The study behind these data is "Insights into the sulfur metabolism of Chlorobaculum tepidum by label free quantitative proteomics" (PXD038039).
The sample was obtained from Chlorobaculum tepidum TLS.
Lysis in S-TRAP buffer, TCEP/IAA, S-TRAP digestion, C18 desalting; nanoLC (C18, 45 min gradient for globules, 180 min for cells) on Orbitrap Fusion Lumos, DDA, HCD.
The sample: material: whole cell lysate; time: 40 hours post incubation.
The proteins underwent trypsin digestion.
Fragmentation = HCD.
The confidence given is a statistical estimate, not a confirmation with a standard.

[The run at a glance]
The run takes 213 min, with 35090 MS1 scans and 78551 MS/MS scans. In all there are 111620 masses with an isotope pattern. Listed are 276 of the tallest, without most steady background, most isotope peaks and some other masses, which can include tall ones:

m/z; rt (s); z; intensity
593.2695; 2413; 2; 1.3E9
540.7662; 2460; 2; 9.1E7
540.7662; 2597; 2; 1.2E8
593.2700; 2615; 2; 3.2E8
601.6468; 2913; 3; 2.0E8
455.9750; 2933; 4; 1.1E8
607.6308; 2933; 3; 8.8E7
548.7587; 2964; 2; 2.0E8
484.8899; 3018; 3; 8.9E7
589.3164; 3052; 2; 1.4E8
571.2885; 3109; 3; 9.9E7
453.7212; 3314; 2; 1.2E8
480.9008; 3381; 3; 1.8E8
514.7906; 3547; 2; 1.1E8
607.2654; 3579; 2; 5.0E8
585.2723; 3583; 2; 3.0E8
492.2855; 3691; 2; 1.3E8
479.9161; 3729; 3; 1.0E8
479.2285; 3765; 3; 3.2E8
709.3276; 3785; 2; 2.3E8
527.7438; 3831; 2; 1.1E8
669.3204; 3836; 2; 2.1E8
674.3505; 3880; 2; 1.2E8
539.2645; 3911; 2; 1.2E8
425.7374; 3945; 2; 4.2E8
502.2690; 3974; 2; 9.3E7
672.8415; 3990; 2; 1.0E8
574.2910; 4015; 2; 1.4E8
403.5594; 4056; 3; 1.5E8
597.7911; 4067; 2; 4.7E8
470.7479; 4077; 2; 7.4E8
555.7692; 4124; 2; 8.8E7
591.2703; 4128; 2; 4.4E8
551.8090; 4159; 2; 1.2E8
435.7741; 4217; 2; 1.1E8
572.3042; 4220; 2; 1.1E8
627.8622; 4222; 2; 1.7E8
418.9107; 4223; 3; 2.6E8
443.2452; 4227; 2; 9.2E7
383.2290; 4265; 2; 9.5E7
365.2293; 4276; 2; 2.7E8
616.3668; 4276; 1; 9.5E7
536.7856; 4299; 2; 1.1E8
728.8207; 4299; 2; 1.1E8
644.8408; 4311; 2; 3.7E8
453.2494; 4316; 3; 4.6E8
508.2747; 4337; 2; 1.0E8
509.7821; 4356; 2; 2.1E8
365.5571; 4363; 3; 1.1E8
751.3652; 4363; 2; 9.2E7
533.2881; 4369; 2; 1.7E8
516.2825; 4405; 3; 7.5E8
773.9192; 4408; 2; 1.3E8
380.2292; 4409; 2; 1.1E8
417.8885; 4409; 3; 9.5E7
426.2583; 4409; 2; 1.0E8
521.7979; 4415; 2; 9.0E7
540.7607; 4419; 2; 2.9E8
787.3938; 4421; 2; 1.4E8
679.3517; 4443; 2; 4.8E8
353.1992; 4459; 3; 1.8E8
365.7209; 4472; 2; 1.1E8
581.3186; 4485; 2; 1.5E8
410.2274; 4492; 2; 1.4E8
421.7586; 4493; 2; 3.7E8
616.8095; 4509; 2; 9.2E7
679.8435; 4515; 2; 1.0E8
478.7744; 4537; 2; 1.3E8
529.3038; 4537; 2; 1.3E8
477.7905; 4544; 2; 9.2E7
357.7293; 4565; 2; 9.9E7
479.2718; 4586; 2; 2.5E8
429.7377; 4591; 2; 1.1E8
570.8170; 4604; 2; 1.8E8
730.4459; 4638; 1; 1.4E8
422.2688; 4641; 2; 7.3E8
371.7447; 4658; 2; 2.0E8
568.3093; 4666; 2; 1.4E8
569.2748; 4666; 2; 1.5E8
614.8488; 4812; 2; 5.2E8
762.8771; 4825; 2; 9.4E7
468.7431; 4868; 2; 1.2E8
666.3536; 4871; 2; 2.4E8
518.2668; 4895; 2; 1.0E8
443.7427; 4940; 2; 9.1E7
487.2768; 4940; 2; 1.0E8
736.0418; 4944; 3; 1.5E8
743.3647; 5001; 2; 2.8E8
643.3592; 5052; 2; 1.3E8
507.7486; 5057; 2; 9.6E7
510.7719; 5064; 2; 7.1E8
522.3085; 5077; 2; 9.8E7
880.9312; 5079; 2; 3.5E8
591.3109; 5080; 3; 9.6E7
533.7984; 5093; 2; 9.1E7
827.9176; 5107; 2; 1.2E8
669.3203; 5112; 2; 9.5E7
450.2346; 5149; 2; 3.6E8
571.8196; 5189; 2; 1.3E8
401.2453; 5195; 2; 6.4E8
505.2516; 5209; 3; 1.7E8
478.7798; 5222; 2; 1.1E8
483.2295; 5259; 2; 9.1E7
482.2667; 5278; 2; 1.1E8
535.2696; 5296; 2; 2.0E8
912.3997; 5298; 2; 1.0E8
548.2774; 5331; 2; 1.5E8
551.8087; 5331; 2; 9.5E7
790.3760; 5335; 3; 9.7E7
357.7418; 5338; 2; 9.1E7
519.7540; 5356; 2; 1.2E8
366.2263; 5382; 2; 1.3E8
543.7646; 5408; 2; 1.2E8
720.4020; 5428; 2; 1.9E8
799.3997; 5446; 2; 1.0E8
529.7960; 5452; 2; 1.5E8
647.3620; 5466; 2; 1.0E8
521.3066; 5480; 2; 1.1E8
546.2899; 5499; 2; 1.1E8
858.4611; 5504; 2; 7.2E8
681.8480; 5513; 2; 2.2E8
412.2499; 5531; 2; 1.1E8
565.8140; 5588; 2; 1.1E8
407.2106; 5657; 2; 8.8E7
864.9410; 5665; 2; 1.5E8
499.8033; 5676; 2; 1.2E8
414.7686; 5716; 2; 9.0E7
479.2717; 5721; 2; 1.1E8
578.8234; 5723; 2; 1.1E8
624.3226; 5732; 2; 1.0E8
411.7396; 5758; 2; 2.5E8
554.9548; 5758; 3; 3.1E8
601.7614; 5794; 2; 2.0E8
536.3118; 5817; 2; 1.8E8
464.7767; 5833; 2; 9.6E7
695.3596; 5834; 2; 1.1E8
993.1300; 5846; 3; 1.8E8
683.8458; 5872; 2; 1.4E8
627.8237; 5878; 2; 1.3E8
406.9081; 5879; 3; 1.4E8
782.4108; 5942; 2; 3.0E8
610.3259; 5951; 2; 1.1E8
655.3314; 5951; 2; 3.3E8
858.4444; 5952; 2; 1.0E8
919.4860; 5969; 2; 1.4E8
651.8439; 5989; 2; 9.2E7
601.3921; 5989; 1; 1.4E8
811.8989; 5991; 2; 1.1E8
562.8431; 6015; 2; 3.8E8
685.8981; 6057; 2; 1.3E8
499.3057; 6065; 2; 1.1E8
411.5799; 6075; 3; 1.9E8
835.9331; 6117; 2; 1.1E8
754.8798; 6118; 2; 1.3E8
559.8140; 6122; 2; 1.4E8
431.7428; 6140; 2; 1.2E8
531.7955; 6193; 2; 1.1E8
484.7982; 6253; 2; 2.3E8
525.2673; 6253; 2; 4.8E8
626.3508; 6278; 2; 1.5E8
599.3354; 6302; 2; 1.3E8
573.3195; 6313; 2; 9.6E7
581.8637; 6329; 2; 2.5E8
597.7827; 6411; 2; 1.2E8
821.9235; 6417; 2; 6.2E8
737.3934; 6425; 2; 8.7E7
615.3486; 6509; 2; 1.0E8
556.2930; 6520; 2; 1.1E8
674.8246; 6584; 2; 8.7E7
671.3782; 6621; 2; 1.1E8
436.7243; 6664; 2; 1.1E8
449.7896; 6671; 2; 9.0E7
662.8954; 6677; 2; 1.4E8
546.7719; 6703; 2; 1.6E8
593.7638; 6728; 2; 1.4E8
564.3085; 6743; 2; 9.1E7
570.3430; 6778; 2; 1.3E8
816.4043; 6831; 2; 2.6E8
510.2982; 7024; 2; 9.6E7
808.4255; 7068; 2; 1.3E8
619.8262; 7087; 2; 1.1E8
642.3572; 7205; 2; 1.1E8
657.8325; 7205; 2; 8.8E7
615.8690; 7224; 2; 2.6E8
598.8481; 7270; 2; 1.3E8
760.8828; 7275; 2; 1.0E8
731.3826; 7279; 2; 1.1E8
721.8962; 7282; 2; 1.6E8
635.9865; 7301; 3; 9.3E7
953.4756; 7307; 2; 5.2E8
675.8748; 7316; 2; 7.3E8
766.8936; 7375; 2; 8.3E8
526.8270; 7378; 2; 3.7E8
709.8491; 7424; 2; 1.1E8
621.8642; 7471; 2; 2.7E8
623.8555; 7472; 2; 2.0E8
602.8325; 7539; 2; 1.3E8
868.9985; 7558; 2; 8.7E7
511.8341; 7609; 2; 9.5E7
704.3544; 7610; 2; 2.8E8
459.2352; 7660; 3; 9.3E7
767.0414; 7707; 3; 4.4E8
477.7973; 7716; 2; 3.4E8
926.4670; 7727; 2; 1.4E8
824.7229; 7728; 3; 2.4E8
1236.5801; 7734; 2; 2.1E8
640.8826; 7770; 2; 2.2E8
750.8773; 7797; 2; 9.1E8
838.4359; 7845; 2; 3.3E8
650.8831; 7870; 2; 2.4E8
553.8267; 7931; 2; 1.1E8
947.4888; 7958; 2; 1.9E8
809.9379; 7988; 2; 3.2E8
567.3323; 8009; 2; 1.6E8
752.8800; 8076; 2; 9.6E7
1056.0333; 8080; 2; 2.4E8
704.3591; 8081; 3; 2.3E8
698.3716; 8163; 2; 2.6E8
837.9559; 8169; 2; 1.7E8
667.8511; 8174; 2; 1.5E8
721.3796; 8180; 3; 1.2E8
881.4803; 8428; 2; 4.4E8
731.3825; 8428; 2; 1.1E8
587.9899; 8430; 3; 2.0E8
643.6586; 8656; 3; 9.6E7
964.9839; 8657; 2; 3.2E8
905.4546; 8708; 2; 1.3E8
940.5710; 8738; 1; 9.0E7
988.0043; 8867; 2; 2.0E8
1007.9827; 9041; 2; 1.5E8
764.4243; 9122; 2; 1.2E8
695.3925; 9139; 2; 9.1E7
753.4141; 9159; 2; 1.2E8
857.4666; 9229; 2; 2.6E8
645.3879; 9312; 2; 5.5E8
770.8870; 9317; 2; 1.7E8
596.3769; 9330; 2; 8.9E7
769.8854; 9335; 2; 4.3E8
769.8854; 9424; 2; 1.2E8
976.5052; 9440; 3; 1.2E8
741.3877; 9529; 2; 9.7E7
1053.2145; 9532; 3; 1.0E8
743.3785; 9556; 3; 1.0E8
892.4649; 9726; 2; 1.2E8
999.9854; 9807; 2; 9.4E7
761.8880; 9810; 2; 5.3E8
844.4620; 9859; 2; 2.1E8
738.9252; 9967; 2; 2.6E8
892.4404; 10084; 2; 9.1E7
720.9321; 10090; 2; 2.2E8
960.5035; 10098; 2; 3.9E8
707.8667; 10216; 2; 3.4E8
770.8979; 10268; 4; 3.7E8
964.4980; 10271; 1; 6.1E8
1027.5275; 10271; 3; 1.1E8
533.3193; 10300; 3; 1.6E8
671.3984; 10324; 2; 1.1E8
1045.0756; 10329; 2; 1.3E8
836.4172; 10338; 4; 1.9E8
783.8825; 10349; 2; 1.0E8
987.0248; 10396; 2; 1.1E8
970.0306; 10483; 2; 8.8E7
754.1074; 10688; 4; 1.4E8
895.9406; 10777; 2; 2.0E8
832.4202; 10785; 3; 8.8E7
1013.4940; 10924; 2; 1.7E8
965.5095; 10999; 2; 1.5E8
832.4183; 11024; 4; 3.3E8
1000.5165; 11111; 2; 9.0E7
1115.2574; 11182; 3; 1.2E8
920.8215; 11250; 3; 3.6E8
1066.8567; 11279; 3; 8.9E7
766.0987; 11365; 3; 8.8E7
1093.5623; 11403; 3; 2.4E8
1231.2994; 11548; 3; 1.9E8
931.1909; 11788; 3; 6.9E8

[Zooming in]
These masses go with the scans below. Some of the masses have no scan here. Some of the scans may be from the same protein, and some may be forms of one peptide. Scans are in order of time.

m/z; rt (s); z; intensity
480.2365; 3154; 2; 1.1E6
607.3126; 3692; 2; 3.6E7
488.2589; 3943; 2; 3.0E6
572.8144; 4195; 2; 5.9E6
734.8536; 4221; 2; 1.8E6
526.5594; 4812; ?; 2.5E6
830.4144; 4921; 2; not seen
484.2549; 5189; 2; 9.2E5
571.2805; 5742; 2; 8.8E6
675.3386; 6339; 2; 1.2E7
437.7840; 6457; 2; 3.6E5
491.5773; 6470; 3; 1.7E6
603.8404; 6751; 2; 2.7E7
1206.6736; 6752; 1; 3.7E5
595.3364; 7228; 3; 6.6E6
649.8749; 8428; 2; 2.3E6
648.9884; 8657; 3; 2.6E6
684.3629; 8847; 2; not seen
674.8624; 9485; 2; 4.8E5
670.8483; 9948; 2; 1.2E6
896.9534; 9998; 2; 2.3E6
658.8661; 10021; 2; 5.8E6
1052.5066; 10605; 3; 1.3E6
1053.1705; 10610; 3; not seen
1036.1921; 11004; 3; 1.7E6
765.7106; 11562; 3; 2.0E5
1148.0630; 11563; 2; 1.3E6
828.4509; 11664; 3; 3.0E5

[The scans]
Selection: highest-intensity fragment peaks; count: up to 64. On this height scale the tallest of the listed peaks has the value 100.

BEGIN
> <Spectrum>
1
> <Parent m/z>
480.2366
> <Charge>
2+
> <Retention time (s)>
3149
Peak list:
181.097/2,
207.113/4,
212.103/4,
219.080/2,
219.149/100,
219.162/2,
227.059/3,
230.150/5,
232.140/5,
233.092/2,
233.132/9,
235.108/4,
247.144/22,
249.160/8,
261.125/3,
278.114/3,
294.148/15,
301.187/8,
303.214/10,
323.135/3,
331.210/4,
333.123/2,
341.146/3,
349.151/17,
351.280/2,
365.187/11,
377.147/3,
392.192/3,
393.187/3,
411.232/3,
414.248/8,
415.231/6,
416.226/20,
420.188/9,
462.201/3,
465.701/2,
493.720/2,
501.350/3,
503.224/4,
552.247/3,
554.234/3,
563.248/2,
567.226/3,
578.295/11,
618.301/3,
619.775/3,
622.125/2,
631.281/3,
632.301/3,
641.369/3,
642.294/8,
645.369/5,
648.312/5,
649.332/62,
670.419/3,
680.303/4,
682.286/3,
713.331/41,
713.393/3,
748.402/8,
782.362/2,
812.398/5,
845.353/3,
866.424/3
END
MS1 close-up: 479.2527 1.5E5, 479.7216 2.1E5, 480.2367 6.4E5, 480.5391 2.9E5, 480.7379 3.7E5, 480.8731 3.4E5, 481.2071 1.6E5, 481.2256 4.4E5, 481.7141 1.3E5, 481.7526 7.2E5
Assignment: FVAYNAM[Oxidation]K (0.99)
Protein: Methyltransferase type 12 (CT1637, Q8KBZ3)
Annotated peaks: 207.113 = AY-CO internal, 219.080 = AM[Oxidation] internal, 219.149 = a2, 230.150 = y2-CH4SO, 235.108 = AY internal, 247.144 = b2, 278.114 = YN internal, 294.148 = y2, 301.187 = y3-CH4SO, 333.123 = NAM[Oxidation] internal, 349.151 = AYN internal, 365.187 = y3, 415.231 = y4-CH4SO, 420.188 = AYNA internal, 462.201 = y4-NH3, 578.295 = y5-CH4SO, 642.294 = y5, 648.312 = b6-H2O, 649.332 = y6-CH4SO, 713.331 = y6, 748.402 = y7-CH4SO, 812.398 = y7

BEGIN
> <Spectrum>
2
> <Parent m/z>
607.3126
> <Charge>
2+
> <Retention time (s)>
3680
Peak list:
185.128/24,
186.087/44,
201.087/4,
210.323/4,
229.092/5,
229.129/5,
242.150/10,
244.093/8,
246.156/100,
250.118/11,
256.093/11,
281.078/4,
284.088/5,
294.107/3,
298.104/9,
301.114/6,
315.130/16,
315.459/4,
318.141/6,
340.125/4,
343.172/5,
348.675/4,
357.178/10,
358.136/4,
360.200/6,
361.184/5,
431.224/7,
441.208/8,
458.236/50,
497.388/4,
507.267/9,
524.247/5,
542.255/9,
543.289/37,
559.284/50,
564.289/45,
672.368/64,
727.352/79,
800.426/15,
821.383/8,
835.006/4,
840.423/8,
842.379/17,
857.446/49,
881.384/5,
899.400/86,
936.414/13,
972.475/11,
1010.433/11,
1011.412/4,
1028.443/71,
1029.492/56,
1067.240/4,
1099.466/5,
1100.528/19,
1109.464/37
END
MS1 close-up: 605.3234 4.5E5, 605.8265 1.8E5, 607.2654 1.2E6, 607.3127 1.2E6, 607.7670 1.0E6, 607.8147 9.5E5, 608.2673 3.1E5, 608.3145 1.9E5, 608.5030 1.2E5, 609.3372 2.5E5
Assignment: LAGDGQLTPDAR (0.99)
Protein: Uncharacterized protein (CT1711, Q8KBS2)
Annotated peaks: 185.128 = b2, 229.129 = y2-NH3, 242.150 = b3, 244.093 = AGD internal, 246.156 = y2, 301.114 = DGQ internal, 343.172 = y3-H2O, 357.178 = b4, 358.136 = GDGQ internal, 361.184 = y3, 441.208 = y4-NH3, 458.236 = y4, 524.247 = b6-H2O, 542.255 = b6, 559.284 = y5, 672.368 = y6, 800.426 = y7, 840.423 = y8-NH3, 857.446 = y8, 972.475 = y9, 1029.492 = y10, 1100.528 = y11
Likely interfering peptide: NAEGDYGFNAR [z=2] - 186.087 = b2, 315.130 = b3, 360.200 = y3, 507.267 = y4, 564.289 = y5, 727.352 = y6, 842.379 = y7, 899.400 = y8, 1028.443 = y9

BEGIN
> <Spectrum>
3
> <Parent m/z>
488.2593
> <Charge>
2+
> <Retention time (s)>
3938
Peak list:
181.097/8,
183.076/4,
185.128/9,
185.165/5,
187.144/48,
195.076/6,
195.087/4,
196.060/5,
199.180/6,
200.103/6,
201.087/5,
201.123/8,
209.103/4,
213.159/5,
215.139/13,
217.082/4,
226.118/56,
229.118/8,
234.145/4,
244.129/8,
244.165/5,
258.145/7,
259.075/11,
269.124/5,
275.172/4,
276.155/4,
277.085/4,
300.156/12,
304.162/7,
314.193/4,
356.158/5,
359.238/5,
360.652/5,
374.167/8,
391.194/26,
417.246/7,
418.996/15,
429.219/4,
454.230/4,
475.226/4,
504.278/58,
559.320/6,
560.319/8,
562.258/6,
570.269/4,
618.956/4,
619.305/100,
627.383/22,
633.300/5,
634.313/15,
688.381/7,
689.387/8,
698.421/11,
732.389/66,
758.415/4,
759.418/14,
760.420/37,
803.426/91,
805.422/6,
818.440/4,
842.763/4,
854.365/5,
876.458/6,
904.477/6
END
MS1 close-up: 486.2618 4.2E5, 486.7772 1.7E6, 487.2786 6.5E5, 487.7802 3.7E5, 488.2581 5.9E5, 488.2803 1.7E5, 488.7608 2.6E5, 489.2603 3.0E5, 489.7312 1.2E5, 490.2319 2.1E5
Assignment: ATALDISER (0.99)
Protein: diguanylate cyclase (CT1105, Q8KDE7)
Annotated peaks: 185.128 = AL internal, 201.123 = IS internal, 217.082 = SE internal, 226.118 = b3-H2O, 229.118 = LD internal, 244.129 = b3, 300.156 = ALD internal, 304.162 = y2, 374.167 = y3-NH3, 391.194 = y3, 454.230 = b5-H2O, 504.278 = y4, 619.305 = y5, 732.389 = y6, 803.426 = y7, 904.477 = y8

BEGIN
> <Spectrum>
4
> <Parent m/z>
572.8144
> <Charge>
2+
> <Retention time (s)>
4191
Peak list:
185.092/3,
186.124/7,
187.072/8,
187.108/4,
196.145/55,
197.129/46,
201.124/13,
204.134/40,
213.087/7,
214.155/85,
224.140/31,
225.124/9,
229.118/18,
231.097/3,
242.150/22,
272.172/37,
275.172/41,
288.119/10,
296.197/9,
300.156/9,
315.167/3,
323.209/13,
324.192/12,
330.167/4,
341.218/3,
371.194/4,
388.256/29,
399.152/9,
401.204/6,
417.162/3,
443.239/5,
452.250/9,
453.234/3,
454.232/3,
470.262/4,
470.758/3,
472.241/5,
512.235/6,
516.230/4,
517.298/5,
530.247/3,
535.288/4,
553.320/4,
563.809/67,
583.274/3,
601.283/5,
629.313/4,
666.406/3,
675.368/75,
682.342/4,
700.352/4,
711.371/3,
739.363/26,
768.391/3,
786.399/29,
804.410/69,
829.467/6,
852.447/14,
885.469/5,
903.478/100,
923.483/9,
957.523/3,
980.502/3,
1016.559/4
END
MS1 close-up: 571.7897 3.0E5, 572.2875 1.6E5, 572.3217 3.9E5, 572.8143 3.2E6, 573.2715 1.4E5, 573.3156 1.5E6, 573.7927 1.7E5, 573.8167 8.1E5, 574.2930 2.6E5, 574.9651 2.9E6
Assignment: QIVETGELAGK (0.99)
Protein: Methyltransferase type 12 (CT1637, Q8KBZ3)
Annotated peaks: 186.124 = y2-H2O, 187.072 = GE internal, 187.108 = y2-NH3, 201.124 = VE-CO internal, 204.134 = y2, 213.087 = ET-H2O internal, 214.155 = a2, 224.140 = b2-H2O, 225.124 = b2-NH3, 229.118 = VE internal, 231.097 = ET internal, 242.150 = b2, 275.172 = y3, 288.119 = ETG internal, 300.156 = GEL internal, 323.209 = b3-H2O, 324.192 = b3-NH3, 330.167 = VET internal, 341.218 = b3, 371.194 = GELA internal, 388.256 = y4, 401.204 = TGEL internal, 417.162 = ETGE internal, 443.239 = y9-H2O²⁺, 453.234 = b4-NH3, 470.262 = b4, 517.298 = y5, 563.809 = parent-H2O²⁺, 675.368 = y7, 739.363 = b7-H2O, 786.399 = y8-H2O, 804.410 = y8, 852.447 = b8-H2O, 885.469 = y9-H2O, 903.478 = y9, 923.483 = b9-H2O, 980.502 = b10-H2O, 1016.559 = y10

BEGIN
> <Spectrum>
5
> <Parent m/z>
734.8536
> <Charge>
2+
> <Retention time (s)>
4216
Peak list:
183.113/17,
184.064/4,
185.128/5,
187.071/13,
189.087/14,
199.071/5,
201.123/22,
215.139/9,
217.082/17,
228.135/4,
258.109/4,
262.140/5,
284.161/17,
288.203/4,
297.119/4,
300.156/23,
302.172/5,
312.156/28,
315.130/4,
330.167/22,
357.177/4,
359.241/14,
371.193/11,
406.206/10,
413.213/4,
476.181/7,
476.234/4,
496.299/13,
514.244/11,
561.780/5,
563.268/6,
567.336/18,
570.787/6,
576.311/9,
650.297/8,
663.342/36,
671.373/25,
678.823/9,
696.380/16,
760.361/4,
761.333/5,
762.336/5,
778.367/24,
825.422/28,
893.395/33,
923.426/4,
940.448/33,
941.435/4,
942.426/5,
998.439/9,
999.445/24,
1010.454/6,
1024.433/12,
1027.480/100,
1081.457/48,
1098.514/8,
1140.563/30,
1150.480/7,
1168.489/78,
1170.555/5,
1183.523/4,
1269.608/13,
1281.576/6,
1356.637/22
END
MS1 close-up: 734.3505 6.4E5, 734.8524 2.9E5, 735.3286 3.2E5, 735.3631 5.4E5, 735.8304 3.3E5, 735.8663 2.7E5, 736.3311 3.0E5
Assignment: GEIAVGYQSSDVDK selected as M+1 (0.90)
Protein: Tia invasion determinant-related protein (CT0517, Q8KF15)
Annotated peaks: 187.071 = b2, 262.140 = y2, 300.156 = b3, 371.193 = b4, 476.234 = y4, 563.268 = y5, 650.297 = y6, 761.333 = y7-NH3, 762.336 = y7-NH3 M+1, 998.439 = y9, 999.445 = y9 M+1

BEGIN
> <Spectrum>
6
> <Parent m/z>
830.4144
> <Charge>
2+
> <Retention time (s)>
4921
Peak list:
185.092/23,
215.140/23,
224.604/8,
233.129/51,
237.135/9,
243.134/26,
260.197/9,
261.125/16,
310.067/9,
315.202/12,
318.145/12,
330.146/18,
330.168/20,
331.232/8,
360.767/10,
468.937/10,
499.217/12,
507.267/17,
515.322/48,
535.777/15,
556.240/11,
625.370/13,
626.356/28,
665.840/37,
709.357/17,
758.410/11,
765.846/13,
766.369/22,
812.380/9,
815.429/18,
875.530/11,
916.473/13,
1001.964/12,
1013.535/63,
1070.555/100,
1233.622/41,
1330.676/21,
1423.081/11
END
Assignment: LESPYGPTGDQPSAIK (0.99)
Protein: UvrABC system protein B (uvrB, Q8KC79)
Annotated peaks: 185.092 = SP internal, 215.140 = a2, 233.129 = PY-CO internal, 243.134 = b2, 260.197 = y2, 261.125 = PY internal, 318.145 = PYG internal, 330.168 = b3, 331.232 = y3, 499.217 = PTGDQ internal, 507.267 = y10²⁺, 515.322 = y5, 535.777 = y11²⁺, 625.370 = y6-H2O, 626.356 = y6-NH3, 665.840 = y13²⁺, 709.357 = y14²⁺, 758.410 = y7, 815.429 = y8, 916.473 = y9, 1013.535 = y10, 1070.555 = y11, 1233.622 = y12, 1330.676 = y13

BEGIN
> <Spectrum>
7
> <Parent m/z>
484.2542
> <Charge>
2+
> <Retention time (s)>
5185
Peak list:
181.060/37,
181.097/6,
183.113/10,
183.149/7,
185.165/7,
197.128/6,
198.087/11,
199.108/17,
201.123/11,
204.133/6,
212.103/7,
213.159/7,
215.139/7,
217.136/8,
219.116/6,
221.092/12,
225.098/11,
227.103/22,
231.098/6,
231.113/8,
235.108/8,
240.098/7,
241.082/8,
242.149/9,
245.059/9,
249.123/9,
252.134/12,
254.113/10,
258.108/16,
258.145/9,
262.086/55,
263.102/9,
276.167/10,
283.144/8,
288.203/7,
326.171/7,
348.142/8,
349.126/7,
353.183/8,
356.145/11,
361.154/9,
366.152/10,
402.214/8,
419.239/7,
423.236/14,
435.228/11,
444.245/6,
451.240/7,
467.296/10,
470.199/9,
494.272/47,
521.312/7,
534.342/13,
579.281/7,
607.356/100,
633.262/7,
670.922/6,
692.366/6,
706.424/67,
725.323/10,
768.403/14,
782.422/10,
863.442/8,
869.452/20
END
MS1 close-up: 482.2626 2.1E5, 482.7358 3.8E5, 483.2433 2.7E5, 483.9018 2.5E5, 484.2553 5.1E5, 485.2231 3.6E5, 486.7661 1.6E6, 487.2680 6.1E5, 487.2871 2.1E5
Assignment: NM[Oxidation]VLAFTR (0.99)
Protein: diguanylate cyclase (CT1105, Q8KDE7)
Annotated peaks: 198.087 = b2-CH4SO, 245.059 = b2-NH3, 262.086 = b2, 276.167 = y2, 361.154 = b3, 423.236 = y3, 494.272 = y4, 607.356 = y5, 706.424 = y6

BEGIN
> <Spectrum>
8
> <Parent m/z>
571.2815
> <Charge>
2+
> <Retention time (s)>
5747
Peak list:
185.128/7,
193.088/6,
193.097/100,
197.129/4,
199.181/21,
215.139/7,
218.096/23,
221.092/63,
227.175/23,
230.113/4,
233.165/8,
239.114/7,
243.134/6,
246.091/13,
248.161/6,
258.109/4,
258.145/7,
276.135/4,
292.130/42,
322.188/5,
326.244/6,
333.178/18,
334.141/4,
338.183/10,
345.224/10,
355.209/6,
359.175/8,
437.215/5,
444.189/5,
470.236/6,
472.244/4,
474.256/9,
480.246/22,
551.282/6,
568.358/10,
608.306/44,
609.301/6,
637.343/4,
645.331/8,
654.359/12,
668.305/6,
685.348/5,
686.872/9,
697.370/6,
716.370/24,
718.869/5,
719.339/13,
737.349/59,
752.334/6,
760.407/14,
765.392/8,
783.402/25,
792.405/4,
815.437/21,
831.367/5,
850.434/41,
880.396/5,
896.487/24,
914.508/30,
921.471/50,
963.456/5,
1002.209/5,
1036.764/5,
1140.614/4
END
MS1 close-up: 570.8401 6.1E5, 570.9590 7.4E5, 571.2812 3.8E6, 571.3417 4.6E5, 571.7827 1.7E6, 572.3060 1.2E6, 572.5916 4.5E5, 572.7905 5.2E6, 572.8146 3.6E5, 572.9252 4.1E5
Assignment: GYALEGAFGEK (0.99)
Protein: Tia invasion determinant-related protein (CT0517, Q8KF15)
Annotated peaks: 185.128 = AL internal, 193.097 = a2, 215.139 = LE-CO internal, 221.092 = b2, 243.134 = LE internal, 258.109 = EGA internal, 258.145 = y2-H2O, 276.135 = GAF internal, 292.130 = b3, 333.178 = y3, 334.141 = FGE internal, 480.246 = y4, 551.282 = y5, 608.306 = y6, 719.339 = y7-H2O, 737.349 = y7, 850.434 = y8, 921.471 = y9

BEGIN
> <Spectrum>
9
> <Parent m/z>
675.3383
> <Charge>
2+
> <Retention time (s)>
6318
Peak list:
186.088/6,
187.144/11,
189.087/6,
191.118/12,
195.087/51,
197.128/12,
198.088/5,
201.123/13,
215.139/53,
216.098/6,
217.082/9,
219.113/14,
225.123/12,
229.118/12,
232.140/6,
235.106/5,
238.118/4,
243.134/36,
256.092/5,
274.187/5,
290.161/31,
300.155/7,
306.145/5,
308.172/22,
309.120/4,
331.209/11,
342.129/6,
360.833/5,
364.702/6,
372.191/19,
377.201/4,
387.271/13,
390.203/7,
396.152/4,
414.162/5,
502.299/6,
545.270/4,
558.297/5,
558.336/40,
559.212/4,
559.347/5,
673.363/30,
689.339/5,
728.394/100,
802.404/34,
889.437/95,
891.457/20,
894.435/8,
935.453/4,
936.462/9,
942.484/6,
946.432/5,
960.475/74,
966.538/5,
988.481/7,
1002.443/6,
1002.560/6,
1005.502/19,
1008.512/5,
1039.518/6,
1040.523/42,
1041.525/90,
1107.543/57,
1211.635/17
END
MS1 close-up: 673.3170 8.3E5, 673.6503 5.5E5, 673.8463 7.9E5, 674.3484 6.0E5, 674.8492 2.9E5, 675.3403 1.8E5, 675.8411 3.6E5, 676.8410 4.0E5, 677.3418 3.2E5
Assignment: ELFASEDGGIGVR (0.99)
Protein: Hydroxyneurosporene dehydrogenase (crtC, Q9F723)
Annotated peaks: 189.087 = SE-CO internal, 191.118 = FA-CO internal, 215.139 = a2, 217.082 = SE internal, 219.113 = FA internal, 225.123 = b2-H2O, 243.134 = b2, 274.187 = y2, 306.145 = FAS internal, 331.209 = y3, 372.191 = b3-H2O, 390.203 = b3, 545.270 = y11-H2O²⁺, 558.336 = y6, 673.363 = y7, 802.404 = y8, 889.437 = y9, 960.475 = y10, 1107.543 = y11

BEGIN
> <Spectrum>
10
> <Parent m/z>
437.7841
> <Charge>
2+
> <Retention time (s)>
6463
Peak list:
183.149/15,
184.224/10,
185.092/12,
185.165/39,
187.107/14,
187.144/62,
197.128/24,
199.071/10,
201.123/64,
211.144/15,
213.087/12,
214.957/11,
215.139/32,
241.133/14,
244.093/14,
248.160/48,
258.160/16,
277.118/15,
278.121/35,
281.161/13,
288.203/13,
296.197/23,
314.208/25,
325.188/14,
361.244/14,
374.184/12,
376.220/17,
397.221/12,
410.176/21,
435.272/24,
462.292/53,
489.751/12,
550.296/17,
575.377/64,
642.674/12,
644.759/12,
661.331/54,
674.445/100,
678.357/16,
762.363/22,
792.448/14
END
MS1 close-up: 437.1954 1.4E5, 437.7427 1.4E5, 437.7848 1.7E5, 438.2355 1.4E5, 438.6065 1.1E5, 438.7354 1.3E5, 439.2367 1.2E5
Assignment: SLVLTLTK (0.99)
Protein: UvrABC system protein B (uvrB, Q8KC79)
Annotated peaks: 201.123 = b2, 248.160 = y2, 296.197 = VLT-H2O internal, 314.208 = VLT internal, 361.244 = y3, 462.292 = y4, 575.377 = y5, 674.445 = y6

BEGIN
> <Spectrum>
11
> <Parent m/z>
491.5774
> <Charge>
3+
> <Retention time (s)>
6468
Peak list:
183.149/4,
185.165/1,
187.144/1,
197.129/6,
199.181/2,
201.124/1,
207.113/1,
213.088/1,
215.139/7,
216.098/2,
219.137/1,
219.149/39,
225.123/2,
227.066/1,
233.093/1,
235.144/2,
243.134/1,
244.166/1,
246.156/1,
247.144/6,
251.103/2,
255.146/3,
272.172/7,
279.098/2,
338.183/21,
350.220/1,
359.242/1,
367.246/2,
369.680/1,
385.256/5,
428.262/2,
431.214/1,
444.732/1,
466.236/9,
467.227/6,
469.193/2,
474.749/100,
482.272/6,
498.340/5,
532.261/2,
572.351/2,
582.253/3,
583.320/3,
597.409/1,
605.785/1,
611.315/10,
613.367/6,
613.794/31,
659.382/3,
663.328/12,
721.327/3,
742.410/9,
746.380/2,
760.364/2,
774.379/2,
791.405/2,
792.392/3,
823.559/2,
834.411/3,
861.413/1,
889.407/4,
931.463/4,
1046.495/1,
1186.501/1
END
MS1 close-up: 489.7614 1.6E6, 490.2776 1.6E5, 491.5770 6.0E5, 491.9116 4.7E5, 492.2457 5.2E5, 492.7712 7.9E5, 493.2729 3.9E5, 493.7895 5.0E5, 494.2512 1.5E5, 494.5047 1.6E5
Assignment: FVYDPLRDEYR (0.99)
Protein: Hydroxyneurosporene dehydrogenase (crtC, Q9F723)
Annotated peaks: 213.088 = DP internal, 219.149 = a2, 247.144 = b2, 251.103 = YD-CO internal, 279.098 = YD internal, 338.183 = y2, 367.246 = PLR internal, 369.680 = y5²⁺, 466.236 = y7-NH3²⁺, 467.227 = y3, 474.749 = y7²⁺, 482.272 = DPLR internal, 532.261 = y8²⁺, 582.253 = y4, 611.315 = PLRDE internal, 613.794 = y9²⁺, 663.328 = y10²⁺, 721.327 = y5-NH3, 774.379 = PLRDEY internal, 834.411 = y6-NH3, 931.463 = y7-NH3, 1046.495 = y8-NH3

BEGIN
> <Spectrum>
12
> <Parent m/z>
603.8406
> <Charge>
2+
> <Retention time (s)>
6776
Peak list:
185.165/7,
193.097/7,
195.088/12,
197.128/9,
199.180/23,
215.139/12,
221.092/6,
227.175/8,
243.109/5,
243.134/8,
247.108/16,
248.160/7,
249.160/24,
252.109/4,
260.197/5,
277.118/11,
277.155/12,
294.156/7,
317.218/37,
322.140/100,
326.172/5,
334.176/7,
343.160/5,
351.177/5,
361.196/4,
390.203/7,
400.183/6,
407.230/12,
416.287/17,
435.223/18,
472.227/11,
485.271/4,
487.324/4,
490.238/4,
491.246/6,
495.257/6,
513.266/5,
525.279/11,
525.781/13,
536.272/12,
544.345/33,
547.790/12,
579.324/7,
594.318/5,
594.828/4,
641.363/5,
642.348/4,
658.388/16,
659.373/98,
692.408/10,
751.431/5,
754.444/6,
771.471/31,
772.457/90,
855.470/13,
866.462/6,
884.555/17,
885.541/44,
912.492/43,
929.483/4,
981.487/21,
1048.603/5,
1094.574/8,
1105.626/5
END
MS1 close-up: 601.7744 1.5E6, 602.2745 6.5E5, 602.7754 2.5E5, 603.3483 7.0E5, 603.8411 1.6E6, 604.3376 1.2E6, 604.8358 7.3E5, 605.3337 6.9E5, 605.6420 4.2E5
Assignment: TLAAQLYGELK (0.90)
Protein: UvrABC system protein B (uvrB, Q8KC79)
Annotated peaks: 197.128 = b2-H2O, 215.139 = b2, 260.197 = y2, 485.271 = b5, 594.828 = parent-H2O²⁺, 929.483 = b9-H2O, 1105.626 = y10
Likely interfering peptide: TGYLINGAVGLK [z=2] - 317.218 = y3, 322.140 = b3, 416.287 = y4, 435.223 = b4, 487.324 = y5, 544.345 = y6, 658.388 = y7, 771.471 = y8, 884.555 = y9

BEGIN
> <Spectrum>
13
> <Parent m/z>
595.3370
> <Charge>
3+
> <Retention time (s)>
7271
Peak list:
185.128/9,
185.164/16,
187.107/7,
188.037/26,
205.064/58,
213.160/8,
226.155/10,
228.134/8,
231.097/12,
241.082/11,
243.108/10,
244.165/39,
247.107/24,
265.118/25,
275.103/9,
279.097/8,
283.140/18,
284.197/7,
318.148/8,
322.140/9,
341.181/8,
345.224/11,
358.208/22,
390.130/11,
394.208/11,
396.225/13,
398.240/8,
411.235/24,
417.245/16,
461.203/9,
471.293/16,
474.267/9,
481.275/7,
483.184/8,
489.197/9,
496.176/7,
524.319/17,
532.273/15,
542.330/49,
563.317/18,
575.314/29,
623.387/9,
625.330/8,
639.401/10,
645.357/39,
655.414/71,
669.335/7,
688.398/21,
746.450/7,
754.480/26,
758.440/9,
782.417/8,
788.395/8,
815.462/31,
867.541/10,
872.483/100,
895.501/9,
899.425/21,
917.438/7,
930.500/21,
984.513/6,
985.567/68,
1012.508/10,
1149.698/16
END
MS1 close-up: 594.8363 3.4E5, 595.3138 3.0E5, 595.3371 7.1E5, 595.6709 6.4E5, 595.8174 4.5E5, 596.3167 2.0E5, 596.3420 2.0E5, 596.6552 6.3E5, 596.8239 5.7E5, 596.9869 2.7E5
Assignment: EYDVKPGQIVIAINPK (0.99)
Protein: Ribosomal protein L11 methyltransferase (prmA, Q8KG70)
Annotated peaks: 226.155 = y2-H2O, 244.165 = y2, 265.118 = a2, 275.103 = b2-H2O, 283.140 = PGQ internal, 284.197 = VIA internal, 341.181 = y3-NH3, 358.208 = y3, 390.130 = b3-H2O, 396.225 = PGQI internal, 398.240 = GQIV internal, 411.235 = KPGQ internal, 471.293 = y4, 489.197 = b4-H2O, 542.330 = y5, 639.401 = y12²⁺, 655.414 = y6, 746.450 = y14²⁺, 754.480 = y7, 899.425 = b8-H2O, 917.438 = b8, 1012.508 = b9-H2O, 1149.698 = y11
Likely interfering peptide: GM[Oxidation]LGGIIDLER [z=2] - 205.064 = b2, 318.148 = b3, 417.245 = y3, 532.273 = y4, 645.357 = y5, 758.440 = y6, 815.462 = y7, 872.483 = y8, 985.567 = y9

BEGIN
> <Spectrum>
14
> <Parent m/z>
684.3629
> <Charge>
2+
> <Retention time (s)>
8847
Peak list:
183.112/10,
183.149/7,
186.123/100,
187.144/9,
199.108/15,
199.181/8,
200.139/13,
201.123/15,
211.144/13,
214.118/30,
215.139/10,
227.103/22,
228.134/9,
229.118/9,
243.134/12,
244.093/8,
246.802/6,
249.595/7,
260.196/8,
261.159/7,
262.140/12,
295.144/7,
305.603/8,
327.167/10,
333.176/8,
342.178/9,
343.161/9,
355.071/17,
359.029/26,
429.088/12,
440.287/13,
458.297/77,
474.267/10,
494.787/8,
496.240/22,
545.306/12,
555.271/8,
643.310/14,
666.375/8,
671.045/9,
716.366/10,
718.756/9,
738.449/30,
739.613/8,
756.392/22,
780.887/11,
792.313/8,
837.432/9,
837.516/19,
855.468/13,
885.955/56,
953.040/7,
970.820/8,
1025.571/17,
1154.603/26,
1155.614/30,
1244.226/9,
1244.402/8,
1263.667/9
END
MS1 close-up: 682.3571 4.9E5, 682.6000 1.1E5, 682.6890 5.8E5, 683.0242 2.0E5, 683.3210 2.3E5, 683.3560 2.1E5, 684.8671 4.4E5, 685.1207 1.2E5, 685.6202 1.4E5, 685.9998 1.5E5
Assignment: NVEGLVLFYADK (0.99)
Protein: UvrABC system protein B (uvrB, Q8KC79)
Annotated peaks: 186.123 = a2, 214.118 = b2, 262.140 = y2, 333.176 = y3, 343.161 = b3, 496.240 = y4, 643.310 = y5, 756.392 = y6, 855.468 = y7, 1025.571 = y9, 1154.603 = y10, 1155.614 = y10 M+1
Likely interfering peptide: LGLKPSAAVEPLEEREPFEVAGLER [z=4] - 474.267 = y4, 545.306 = y5, 738.449 = b8, 837.516 = b9

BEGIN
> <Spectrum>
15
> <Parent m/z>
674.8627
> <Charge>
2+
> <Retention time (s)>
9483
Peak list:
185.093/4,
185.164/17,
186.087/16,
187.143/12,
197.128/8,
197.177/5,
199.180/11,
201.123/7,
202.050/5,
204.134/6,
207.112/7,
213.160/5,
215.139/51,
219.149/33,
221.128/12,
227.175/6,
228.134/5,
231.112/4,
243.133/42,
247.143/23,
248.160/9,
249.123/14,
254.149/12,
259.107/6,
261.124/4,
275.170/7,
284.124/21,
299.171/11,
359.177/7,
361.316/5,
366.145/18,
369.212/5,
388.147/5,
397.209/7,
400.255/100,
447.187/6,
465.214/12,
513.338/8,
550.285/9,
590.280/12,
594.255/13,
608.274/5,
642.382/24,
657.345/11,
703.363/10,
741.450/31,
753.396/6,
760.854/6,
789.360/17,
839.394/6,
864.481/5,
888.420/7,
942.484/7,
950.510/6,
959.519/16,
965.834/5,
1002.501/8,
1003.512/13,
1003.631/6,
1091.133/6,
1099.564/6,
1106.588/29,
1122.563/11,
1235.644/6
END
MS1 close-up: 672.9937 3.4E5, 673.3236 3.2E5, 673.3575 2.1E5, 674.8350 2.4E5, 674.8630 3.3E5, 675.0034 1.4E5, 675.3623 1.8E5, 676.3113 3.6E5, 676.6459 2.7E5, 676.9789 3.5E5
Assignment: LEFW[Dioxidation]VEIPGVK (0.90)
Protein: Uncharacterized protein (CT1711, Q8KBS2)
Annotated peaks: 215.139 = a2, 243.133 = b2, 254.149 = PGV internal, 397.209 = EIPG internal, 400.255 = y4, 447.187 = W[Dioxidation]VE internal, 465.214 = FW[Dioxidation]V internal, 513.338 = y5, 594.255 = EFW[Dioxidation]V internal, 608.274 = b4, 642.382 = y6, 741.450 = y7, 942.484 = y8-NH3, 959.519 = y8, 1106.588 = y9

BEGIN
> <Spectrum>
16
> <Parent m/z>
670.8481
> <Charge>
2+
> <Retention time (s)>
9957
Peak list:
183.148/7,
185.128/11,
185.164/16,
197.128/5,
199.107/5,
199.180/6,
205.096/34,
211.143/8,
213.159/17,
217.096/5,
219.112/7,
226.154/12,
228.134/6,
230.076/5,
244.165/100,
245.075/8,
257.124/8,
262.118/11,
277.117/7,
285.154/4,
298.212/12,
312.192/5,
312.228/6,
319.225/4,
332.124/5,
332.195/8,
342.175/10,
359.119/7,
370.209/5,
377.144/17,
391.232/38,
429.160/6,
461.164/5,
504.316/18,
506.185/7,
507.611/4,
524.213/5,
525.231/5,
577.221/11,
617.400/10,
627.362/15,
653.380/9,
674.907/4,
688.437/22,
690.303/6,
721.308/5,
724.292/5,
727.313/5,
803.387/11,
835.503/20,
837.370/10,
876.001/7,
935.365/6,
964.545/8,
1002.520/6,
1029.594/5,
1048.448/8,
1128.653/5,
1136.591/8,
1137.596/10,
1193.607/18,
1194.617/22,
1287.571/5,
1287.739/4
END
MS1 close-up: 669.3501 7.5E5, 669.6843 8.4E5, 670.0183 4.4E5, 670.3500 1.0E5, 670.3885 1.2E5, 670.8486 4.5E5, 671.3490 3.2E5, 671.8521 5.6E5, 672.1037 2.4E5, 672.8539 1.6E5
Assignment: FGGDEFAILFPK (0.99)
Protein: diguanylate cyclase (CT1105, Q8KDE7)
Annotated peaks: 185.128 = AI internal, 205.096 = b2, 219.112 = FA internal, 226.154 = y2-H2O, 230.076 = GGD internal, 244.165 = y2, 245.075 = DE internal, 262.118 = b3, 277.117 = EF internal, 298.212 = AIL internal, 332.195 = FAI internal, 359.119 = GGDE internal, 377.144 = b4, 391.232 = y3, 504.316 = y4, 506.185 = b5, 617.400 = y5, 688.437 = y6, 724.292 = b7, 835.503 = y7, 837.370 = b8, 964.545 = y8, 1136.591 = y10, 1137.596 = y10 M+1, 1193.607 = y11, 1194.617 = y11 M+1

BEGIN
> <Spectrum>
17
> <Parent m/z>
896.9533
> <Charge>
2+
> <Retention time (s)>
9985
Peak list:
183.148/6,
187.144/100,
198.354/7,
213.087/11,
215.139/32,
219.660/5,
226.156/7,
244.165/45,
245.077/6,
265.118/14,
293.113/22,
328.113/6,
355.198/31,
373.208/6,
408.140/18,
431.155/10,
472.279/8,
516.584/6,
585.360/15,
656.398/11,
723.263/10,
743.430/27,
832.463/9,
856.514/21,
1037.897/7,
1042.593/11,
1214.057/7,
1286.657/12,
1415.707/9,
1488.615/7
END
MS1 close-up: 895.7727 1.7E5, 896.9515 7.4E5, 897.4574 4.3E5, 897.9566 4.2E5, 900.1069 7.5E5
Assignment: TIYEDEWLSALVEPK (0.99)
Protein: Ribosomal protein L11 methyltransferase (prmA, Q8KG70)
Annotated peaks: 187.144 = a2, 215.139 = b2, 226.156 = y2-H2O, 244.165 = y2, 245.077 = ED internal, 265.118 = YE-CO internal, 293.113 = YE internal, 355.198 = y3-H2O, 373.208 = y3, 408.140 = YED internal, 431.155 = DEW internal, 472.279 = y4, 585.360 = y5, 656.398 = y6, 743.430 = y7, 856.514 = y8, 1042.593 = y9, 1286.657 = y11, 1415.707 = y12

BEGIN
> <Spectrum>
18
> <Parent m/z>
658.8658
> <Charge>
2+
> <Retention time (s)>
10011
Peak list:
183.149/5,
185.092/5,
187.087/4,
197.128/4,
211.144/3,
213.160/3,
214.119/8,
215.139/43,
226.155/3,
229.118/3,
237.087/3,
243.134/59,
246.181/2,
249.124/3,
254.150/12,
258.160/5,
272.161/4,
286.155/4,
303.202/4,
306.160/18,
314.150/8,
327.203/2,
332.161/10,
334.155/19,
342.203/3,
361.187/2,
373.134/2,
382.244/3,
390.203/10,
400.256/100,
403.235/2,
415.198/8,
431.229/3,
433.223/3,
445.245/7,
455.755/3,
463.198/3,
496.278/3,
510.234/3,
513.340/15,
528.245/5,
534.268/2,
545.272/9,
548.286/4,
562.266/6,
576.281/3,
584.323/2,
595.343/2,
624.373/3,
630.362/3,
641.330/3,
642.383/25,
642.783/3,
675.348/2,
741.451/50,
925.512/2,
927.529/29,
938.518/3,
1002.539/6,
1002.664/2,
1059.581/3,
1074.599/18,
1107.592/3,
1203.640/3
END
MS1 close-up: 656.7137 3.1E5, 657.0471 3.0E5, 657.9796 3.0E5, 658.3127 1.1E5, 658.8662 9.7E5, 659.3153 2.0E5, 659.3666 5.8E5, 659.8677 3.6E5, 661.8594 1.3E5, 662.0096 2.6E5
Against scan 15, the neutral mass is about 31.99 Da lighter. Shared peaks include that scan's b2, y4, y5, y6 and y7. Shifted by that mass: scan 15's b4 to 576.281, y8 to 927.529, y9 to 1074.599.
Assignment: LEFWVEIPGVK (0.99)
Protein: Uncharacterized protein (CT1711, Q8KBS2)
Annotated peaks: 183.149 = IP-CO internal, 211.144 = IP internal, 215.139 = a2, 229.118 = VE internal, 243.134 = b2, 246.181 = y2, 254.150 = PGV internal, 258.160 = WV-CO internal, 286.155 = WV internal, 303.202 = y3, 306.160 = FW-CO internal, 334.155 = FW internal, 342.203 = VEI internal, 382.244 = y4-H2O, 390.203 = b3, 400.256 = y4, 415.198 = WVE internal, 433.223 = FWV internal, 455.755 = y8-NH3²⁺, 463.198 = EFW internal, 513.340 = y5, 548.286 = a4, 562.266 = EFWV internal, 576.281 = b4, 624.373 = y6-H2O, 642.383 = y6, 675.348 = b5, 741.451 = y7, 927.529 = y8, 1074.599 = y9, 1203.640 = y10

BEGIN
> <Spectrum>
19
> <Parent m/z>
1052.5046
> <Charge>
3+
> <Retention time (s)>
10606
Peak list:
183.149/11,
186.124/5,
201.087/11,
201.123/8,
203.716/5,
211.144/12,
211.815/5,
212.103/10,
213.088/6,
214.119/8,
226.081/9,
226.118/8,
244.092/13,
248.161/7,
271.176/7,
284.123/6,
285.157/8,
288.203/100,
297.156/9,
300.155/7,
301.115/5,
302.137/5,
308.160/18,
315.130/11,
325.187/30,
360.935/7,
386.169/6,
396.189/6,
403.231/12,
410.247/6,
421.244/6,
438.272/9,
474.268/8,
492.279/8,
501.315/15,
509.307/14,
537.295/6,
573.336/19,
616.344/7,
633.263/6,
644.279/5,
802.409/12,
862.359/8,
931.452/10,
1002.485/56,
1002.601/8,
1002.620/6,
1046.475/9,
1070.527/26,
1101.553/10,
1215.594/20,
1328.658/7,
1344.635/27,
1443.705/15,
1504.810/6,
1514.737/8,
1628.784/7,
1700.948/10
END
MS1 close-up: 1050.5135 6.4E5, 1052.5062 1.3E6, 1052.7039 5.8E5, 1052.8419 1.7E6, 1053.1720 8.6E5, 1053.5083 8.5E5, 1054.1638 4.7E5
Assignment: NPILAFDNNAWAAENAVENVAENDVADIR (0.99)
Protein: Ribosomal protein L11 methyltransferase (prmA, Q8KG70)
Annotated peaks: 183.149 = PI-CO internal, 186.124 = NV-CO internal, 201.087 = AE internal, 211.144 = PI internal, 212.103 = b2, 214.119 = NV internal, 226.081 = EN-H2O internal, 244.092 = EN internal, 271.176 = y2-NH3, 285.157 = NAV internal, 288.203 = y2, 300.155 = AVE internal, 308.160 = b3-NH3, 315.130 = AEN internal, 325.187 = b3, 386.169 = AAEN internal, 403.231 = y3, 421.244 = b4-NH3, 438.272 = b4, 474.268 = y4, 492.279 = b5-NH3, 509.307 = b5, 573.336 = y5, 802.409 = y7, 931.452 = y8, 1002.485 = y9, 1070.527 = b10, 1101.553 = y10, 1215.594 = y11, 1344.635 = y12, 1443.705 = y13, 1514.737 = y14, 1628.784 = y15

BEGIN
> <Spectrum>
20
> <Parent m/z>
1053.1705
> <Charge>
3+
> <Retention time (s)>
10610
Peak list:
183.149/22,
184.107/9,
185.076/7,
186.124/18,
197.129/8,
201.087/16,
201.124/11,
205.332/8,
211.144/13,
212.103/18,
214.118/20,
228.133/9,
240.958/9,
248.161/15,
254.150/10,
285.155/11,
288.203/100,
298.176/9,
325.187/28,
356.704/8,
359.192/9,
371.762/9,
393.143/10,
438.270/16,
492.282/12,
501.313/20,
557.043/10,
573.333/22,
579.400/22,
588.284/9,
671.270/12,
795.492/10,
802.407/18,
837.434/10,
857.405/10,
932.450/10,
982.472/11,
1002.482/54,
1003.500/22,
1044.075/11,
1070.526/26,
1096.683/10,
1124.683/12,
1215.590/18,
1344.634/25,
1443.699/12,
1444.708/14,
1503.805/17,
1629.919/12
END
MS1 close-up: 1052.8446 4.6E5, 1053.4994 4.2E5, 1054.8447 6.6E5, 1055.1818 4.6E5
Assignment: NPILAFDNNAWAAEN[Deamidated]AVENVAENDVADIR selected as M+1 (0.45) or NPILAFDNNAWAAENAVENVAENDVADIR selected as M+2 (0.35) or something else (0.20)
Deamidation and a 13C precursor both add about 1 Da.
Protein: Ribosomal protein L11 methyltransferase (prmA, Q8KG70)
Annotated peaks for the first candidate: 183.149 = PI-CO internal, 184.107 = a2, 186.124 = NV-CO internal, 201.087 = AE internal, 211.144 = PI internal, 212.103 = b2, 214.118 = NV internal, 285.155 = NVA internal, 288.203 = y2, 325.187 = b3, 438.270 = b4, 492.282 = b5-NH3, 573.333 = y5, 802.407 = y7, 982.472 = b9-NH3, 1002.482 = y9, 1070.526 = b10, 1215.590 = y11, 1344.634 = y12, 1443.699 = y13, 1444.708 = y13 M+1

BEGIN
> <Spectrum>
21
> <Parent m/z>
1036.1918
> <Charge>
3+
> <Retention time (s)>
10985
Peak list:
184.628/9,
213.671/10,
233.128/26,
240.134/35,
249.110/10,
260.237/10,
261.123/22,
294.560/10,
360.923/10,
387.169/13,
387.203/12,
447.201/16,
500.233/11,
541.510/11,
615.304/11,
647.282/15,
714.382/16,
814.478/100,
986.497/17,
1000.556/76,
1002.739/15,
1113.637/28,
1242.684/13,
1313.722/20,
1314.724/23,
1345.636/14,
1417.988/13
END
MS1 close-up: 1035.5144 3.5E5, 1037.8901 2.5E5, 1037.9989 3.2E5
Assignment: IDPAAFVKDEQMPYWAEIWPAAVTLSR selected as M+2 (0.90)
Protein: Methyltransferase type 12 (CT1637, Q8KBZ3)
Annotated peaks: 233.128 = PY-CO internal, 240.134 = PAA internal, 261.123 = PY internal, 387.169 = WAE internal, 387.203 = PAAF internal, 447.201 = PYW internal, 647.282 = PYWAE internal, 714.382 = b7, 814.478 = y8, 1000.556 = y9, 1113.637 = y10, 1242.684 = y11, 1313.722 = y12, 1314.724 = y12 M+1, 1345.636 = b12

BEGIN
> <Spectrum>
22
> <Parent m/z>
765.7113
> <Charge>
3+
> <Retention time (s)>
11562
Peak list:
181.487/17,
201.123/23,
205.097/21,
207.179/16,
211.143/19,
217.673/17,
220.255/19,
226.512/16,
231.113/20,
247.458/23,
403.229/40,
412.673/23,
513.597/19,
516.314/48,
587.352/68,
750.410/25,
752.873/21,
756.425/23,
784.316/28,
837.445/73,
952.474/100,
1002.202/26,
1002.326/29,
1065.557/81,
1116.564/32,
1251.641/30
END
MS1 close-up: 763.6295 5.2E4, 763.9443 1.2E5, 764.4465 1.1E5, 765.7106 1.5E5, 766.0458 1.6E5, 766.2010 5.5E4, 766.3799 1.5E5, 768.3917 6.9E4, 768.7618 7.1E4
Assignment: FGESDFTFLSVLDSYALLDR (0.99)
Protein: Methyltransferase type 12 (CT1637, Q8KBZ3)
Annotated peaks: 201.123 = LS internal, 205.097 = b2, 403.229 = y3, 516.314 = y4, 587.352 = y5, 750.410 = y6, 784.316 = b7, 837.445 = y7, 952.474 = y8, 1065.557 = y9

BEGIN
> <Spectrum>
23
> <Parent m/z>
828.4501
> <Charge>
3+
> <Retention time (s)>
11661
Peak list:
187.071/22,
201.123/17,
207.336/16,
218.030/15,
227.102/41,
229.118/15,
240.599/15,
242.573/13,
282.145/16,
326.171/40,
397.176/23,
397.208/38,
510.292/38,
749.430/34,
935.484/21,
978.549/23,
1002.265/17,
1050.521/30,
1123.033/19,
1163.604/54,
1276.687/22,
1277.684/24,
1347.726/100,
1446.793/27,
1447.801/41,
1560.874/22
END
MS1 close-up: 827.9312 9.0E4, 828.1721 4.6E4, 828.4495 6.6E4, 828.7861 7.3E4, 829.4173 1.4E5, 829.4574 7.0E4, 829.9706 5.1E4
Assignment: EGLDLPEVALVAILDADKEGFLR (0.90)
Protein: UvrABC system protein B (uvrB, Q8KC79)
Annotated peaks: 187.071 = b2, 201.123 = LD-CO internal, 227.102 = PE internal, 229.118 = LD internal, 282.145 = b3-H2O, 326.171 = DLP internal, 397.176 = b4-H2O, 397.208 = PEVA internal, 510.292 = PEVAL internal, 749.430 = y6, 978.549 = y18²⁺, 1050.521 = y9, 1163.604 = y10, 1276.687 = y11, 1277.684 = y11 M+1, 1347.726 = y12, 1446.793 = y13, 1447.801 = y13 M+1

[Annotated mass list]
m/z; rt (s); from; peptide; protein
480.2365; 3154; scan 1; FVAYNAM[Oxidation]K; Methyltransferase type 12 (Q8KBZ3)
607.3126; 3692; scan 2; LAGDGQLTPDAR; Uncharacterized protein (Q8KBS2)
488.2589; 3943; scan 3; ATALDISER; diguanylate cyclase (Q8KDE7)
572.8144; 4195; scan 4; QIVETGELAGK; Methyltransferase type 12 (Q8KBZ3)
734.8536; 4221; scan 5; GEIAVGYQSSDVDK selected as M+1; Tia invasion determinant-related protein (Q8KF15)
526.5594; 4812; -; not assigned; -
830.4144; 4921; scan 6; LESPYGPTGDQPSAIK; uvrB
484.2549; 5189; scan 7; NM[Oxidation]VLAFTR; diguanylate cyclase (Q8KDE7)
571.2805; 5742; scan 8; GYALEGAFGEK; Tia invasion determinant-related protein (Q8KF15)
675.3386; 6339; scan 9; ELFASEDGGIGVR; crtC
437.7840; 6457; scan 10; SLVLTLTK; uvrB
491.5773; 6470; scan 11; FVYDPLRDEYR; crtC
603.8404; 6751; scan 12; TLAAQLYGELK; uvrB
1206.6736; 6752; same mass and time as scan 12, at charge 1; TLAAQLYGELK; uvrB
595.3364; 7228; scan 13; EYDVKPGQIVIAINPK; prmA
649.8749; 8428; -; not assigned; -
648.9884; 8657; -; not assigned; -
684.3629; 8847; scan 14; NVEGLVLFYADK; uvrB
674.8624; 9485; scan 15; LEFW[Dioxidation]VEIPGVK; Uncharacterized protein (Q8KBS2)
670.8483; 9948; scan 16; FGGDEFAILFPK; diguanylate cyclase (Q8KDE7)
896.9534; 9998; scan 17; TIYEDEWLSALVEPK; prmA
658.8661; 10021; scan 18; LEFWVEIPGVK; Uncharacterized protein (Q8KBS2)
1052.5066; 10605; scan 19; NPILAFDNNAWAAENAVENVAENDVADIR; prmA
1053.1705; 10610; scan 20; NPILAFDNNAWAAEN[Deamidated]AVENVAENDVADIR selected as M+1 (uncertain); prmA
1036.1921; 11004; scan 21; IDPAAFVKDEQMPYWAEIWPAAVTLSR selected as M+2; Methyltransferase type 12 (Q8KBZ3)
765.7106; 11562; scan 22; FGESDFTFLSVLDSYALLDR; Methyltransferase type 12 (Q8KBZ3)
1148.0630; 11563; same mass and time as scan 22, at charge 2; FGESDFTFLSVLDSYALLDR; Methyltransferase type 12 (Q8KBZ3)
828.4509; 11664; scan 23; EGLDLPEVALVAILDADKEGFLR; uvrB

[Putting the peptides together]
- Scans 1, 4, 21 and 22: 4 peptides of Methyltransferase type 12 (CT1637, Q8KBZ3). These scans cover residues 42-99 and 134-141 of its 244 residues.
- Scans 2, 15 and 18: 2 peptides of Uncharacterized protein (CT1711, Q8KBS2). These scans cover residues 32-54 of its 152 residues.
- Scans 3, 7 and 16: 3 peptides of diguanylate cyclase (CT1105, Q8KDE7). These scans cover residues 314-325, 329-337 and 394-401 of its 403 residues.
- Scans 5 and 8: 2 peptides of Tia invasion determinant-related protein (CT0517, Q8KF15). These scans cover residues 60-70 and 76-89 of its 219 residues.
- Scans 6, 10, 12, 14 and 23: 5 peptides of UvrABC system protein B (uvrB, Q8KC79). These scans cover residues 13-28, 74-84, 455-462, 514-536 and 551-562 of its 684 residues.
- Scans 9 and 11: 2 peptides of Hydroxyneurosporene dehydrogenase (crtC, Q9F723). These scans cover residues 96-108 and 114-124 of its 382 residues.
- Scans 13, 17, 19 and 20: 3 peptides of Ribosomal protein L11 methyltransferase (prmA, Q8KG70). These scans cover residues 109-124, 173-201 and 274-288 of its 289 residues.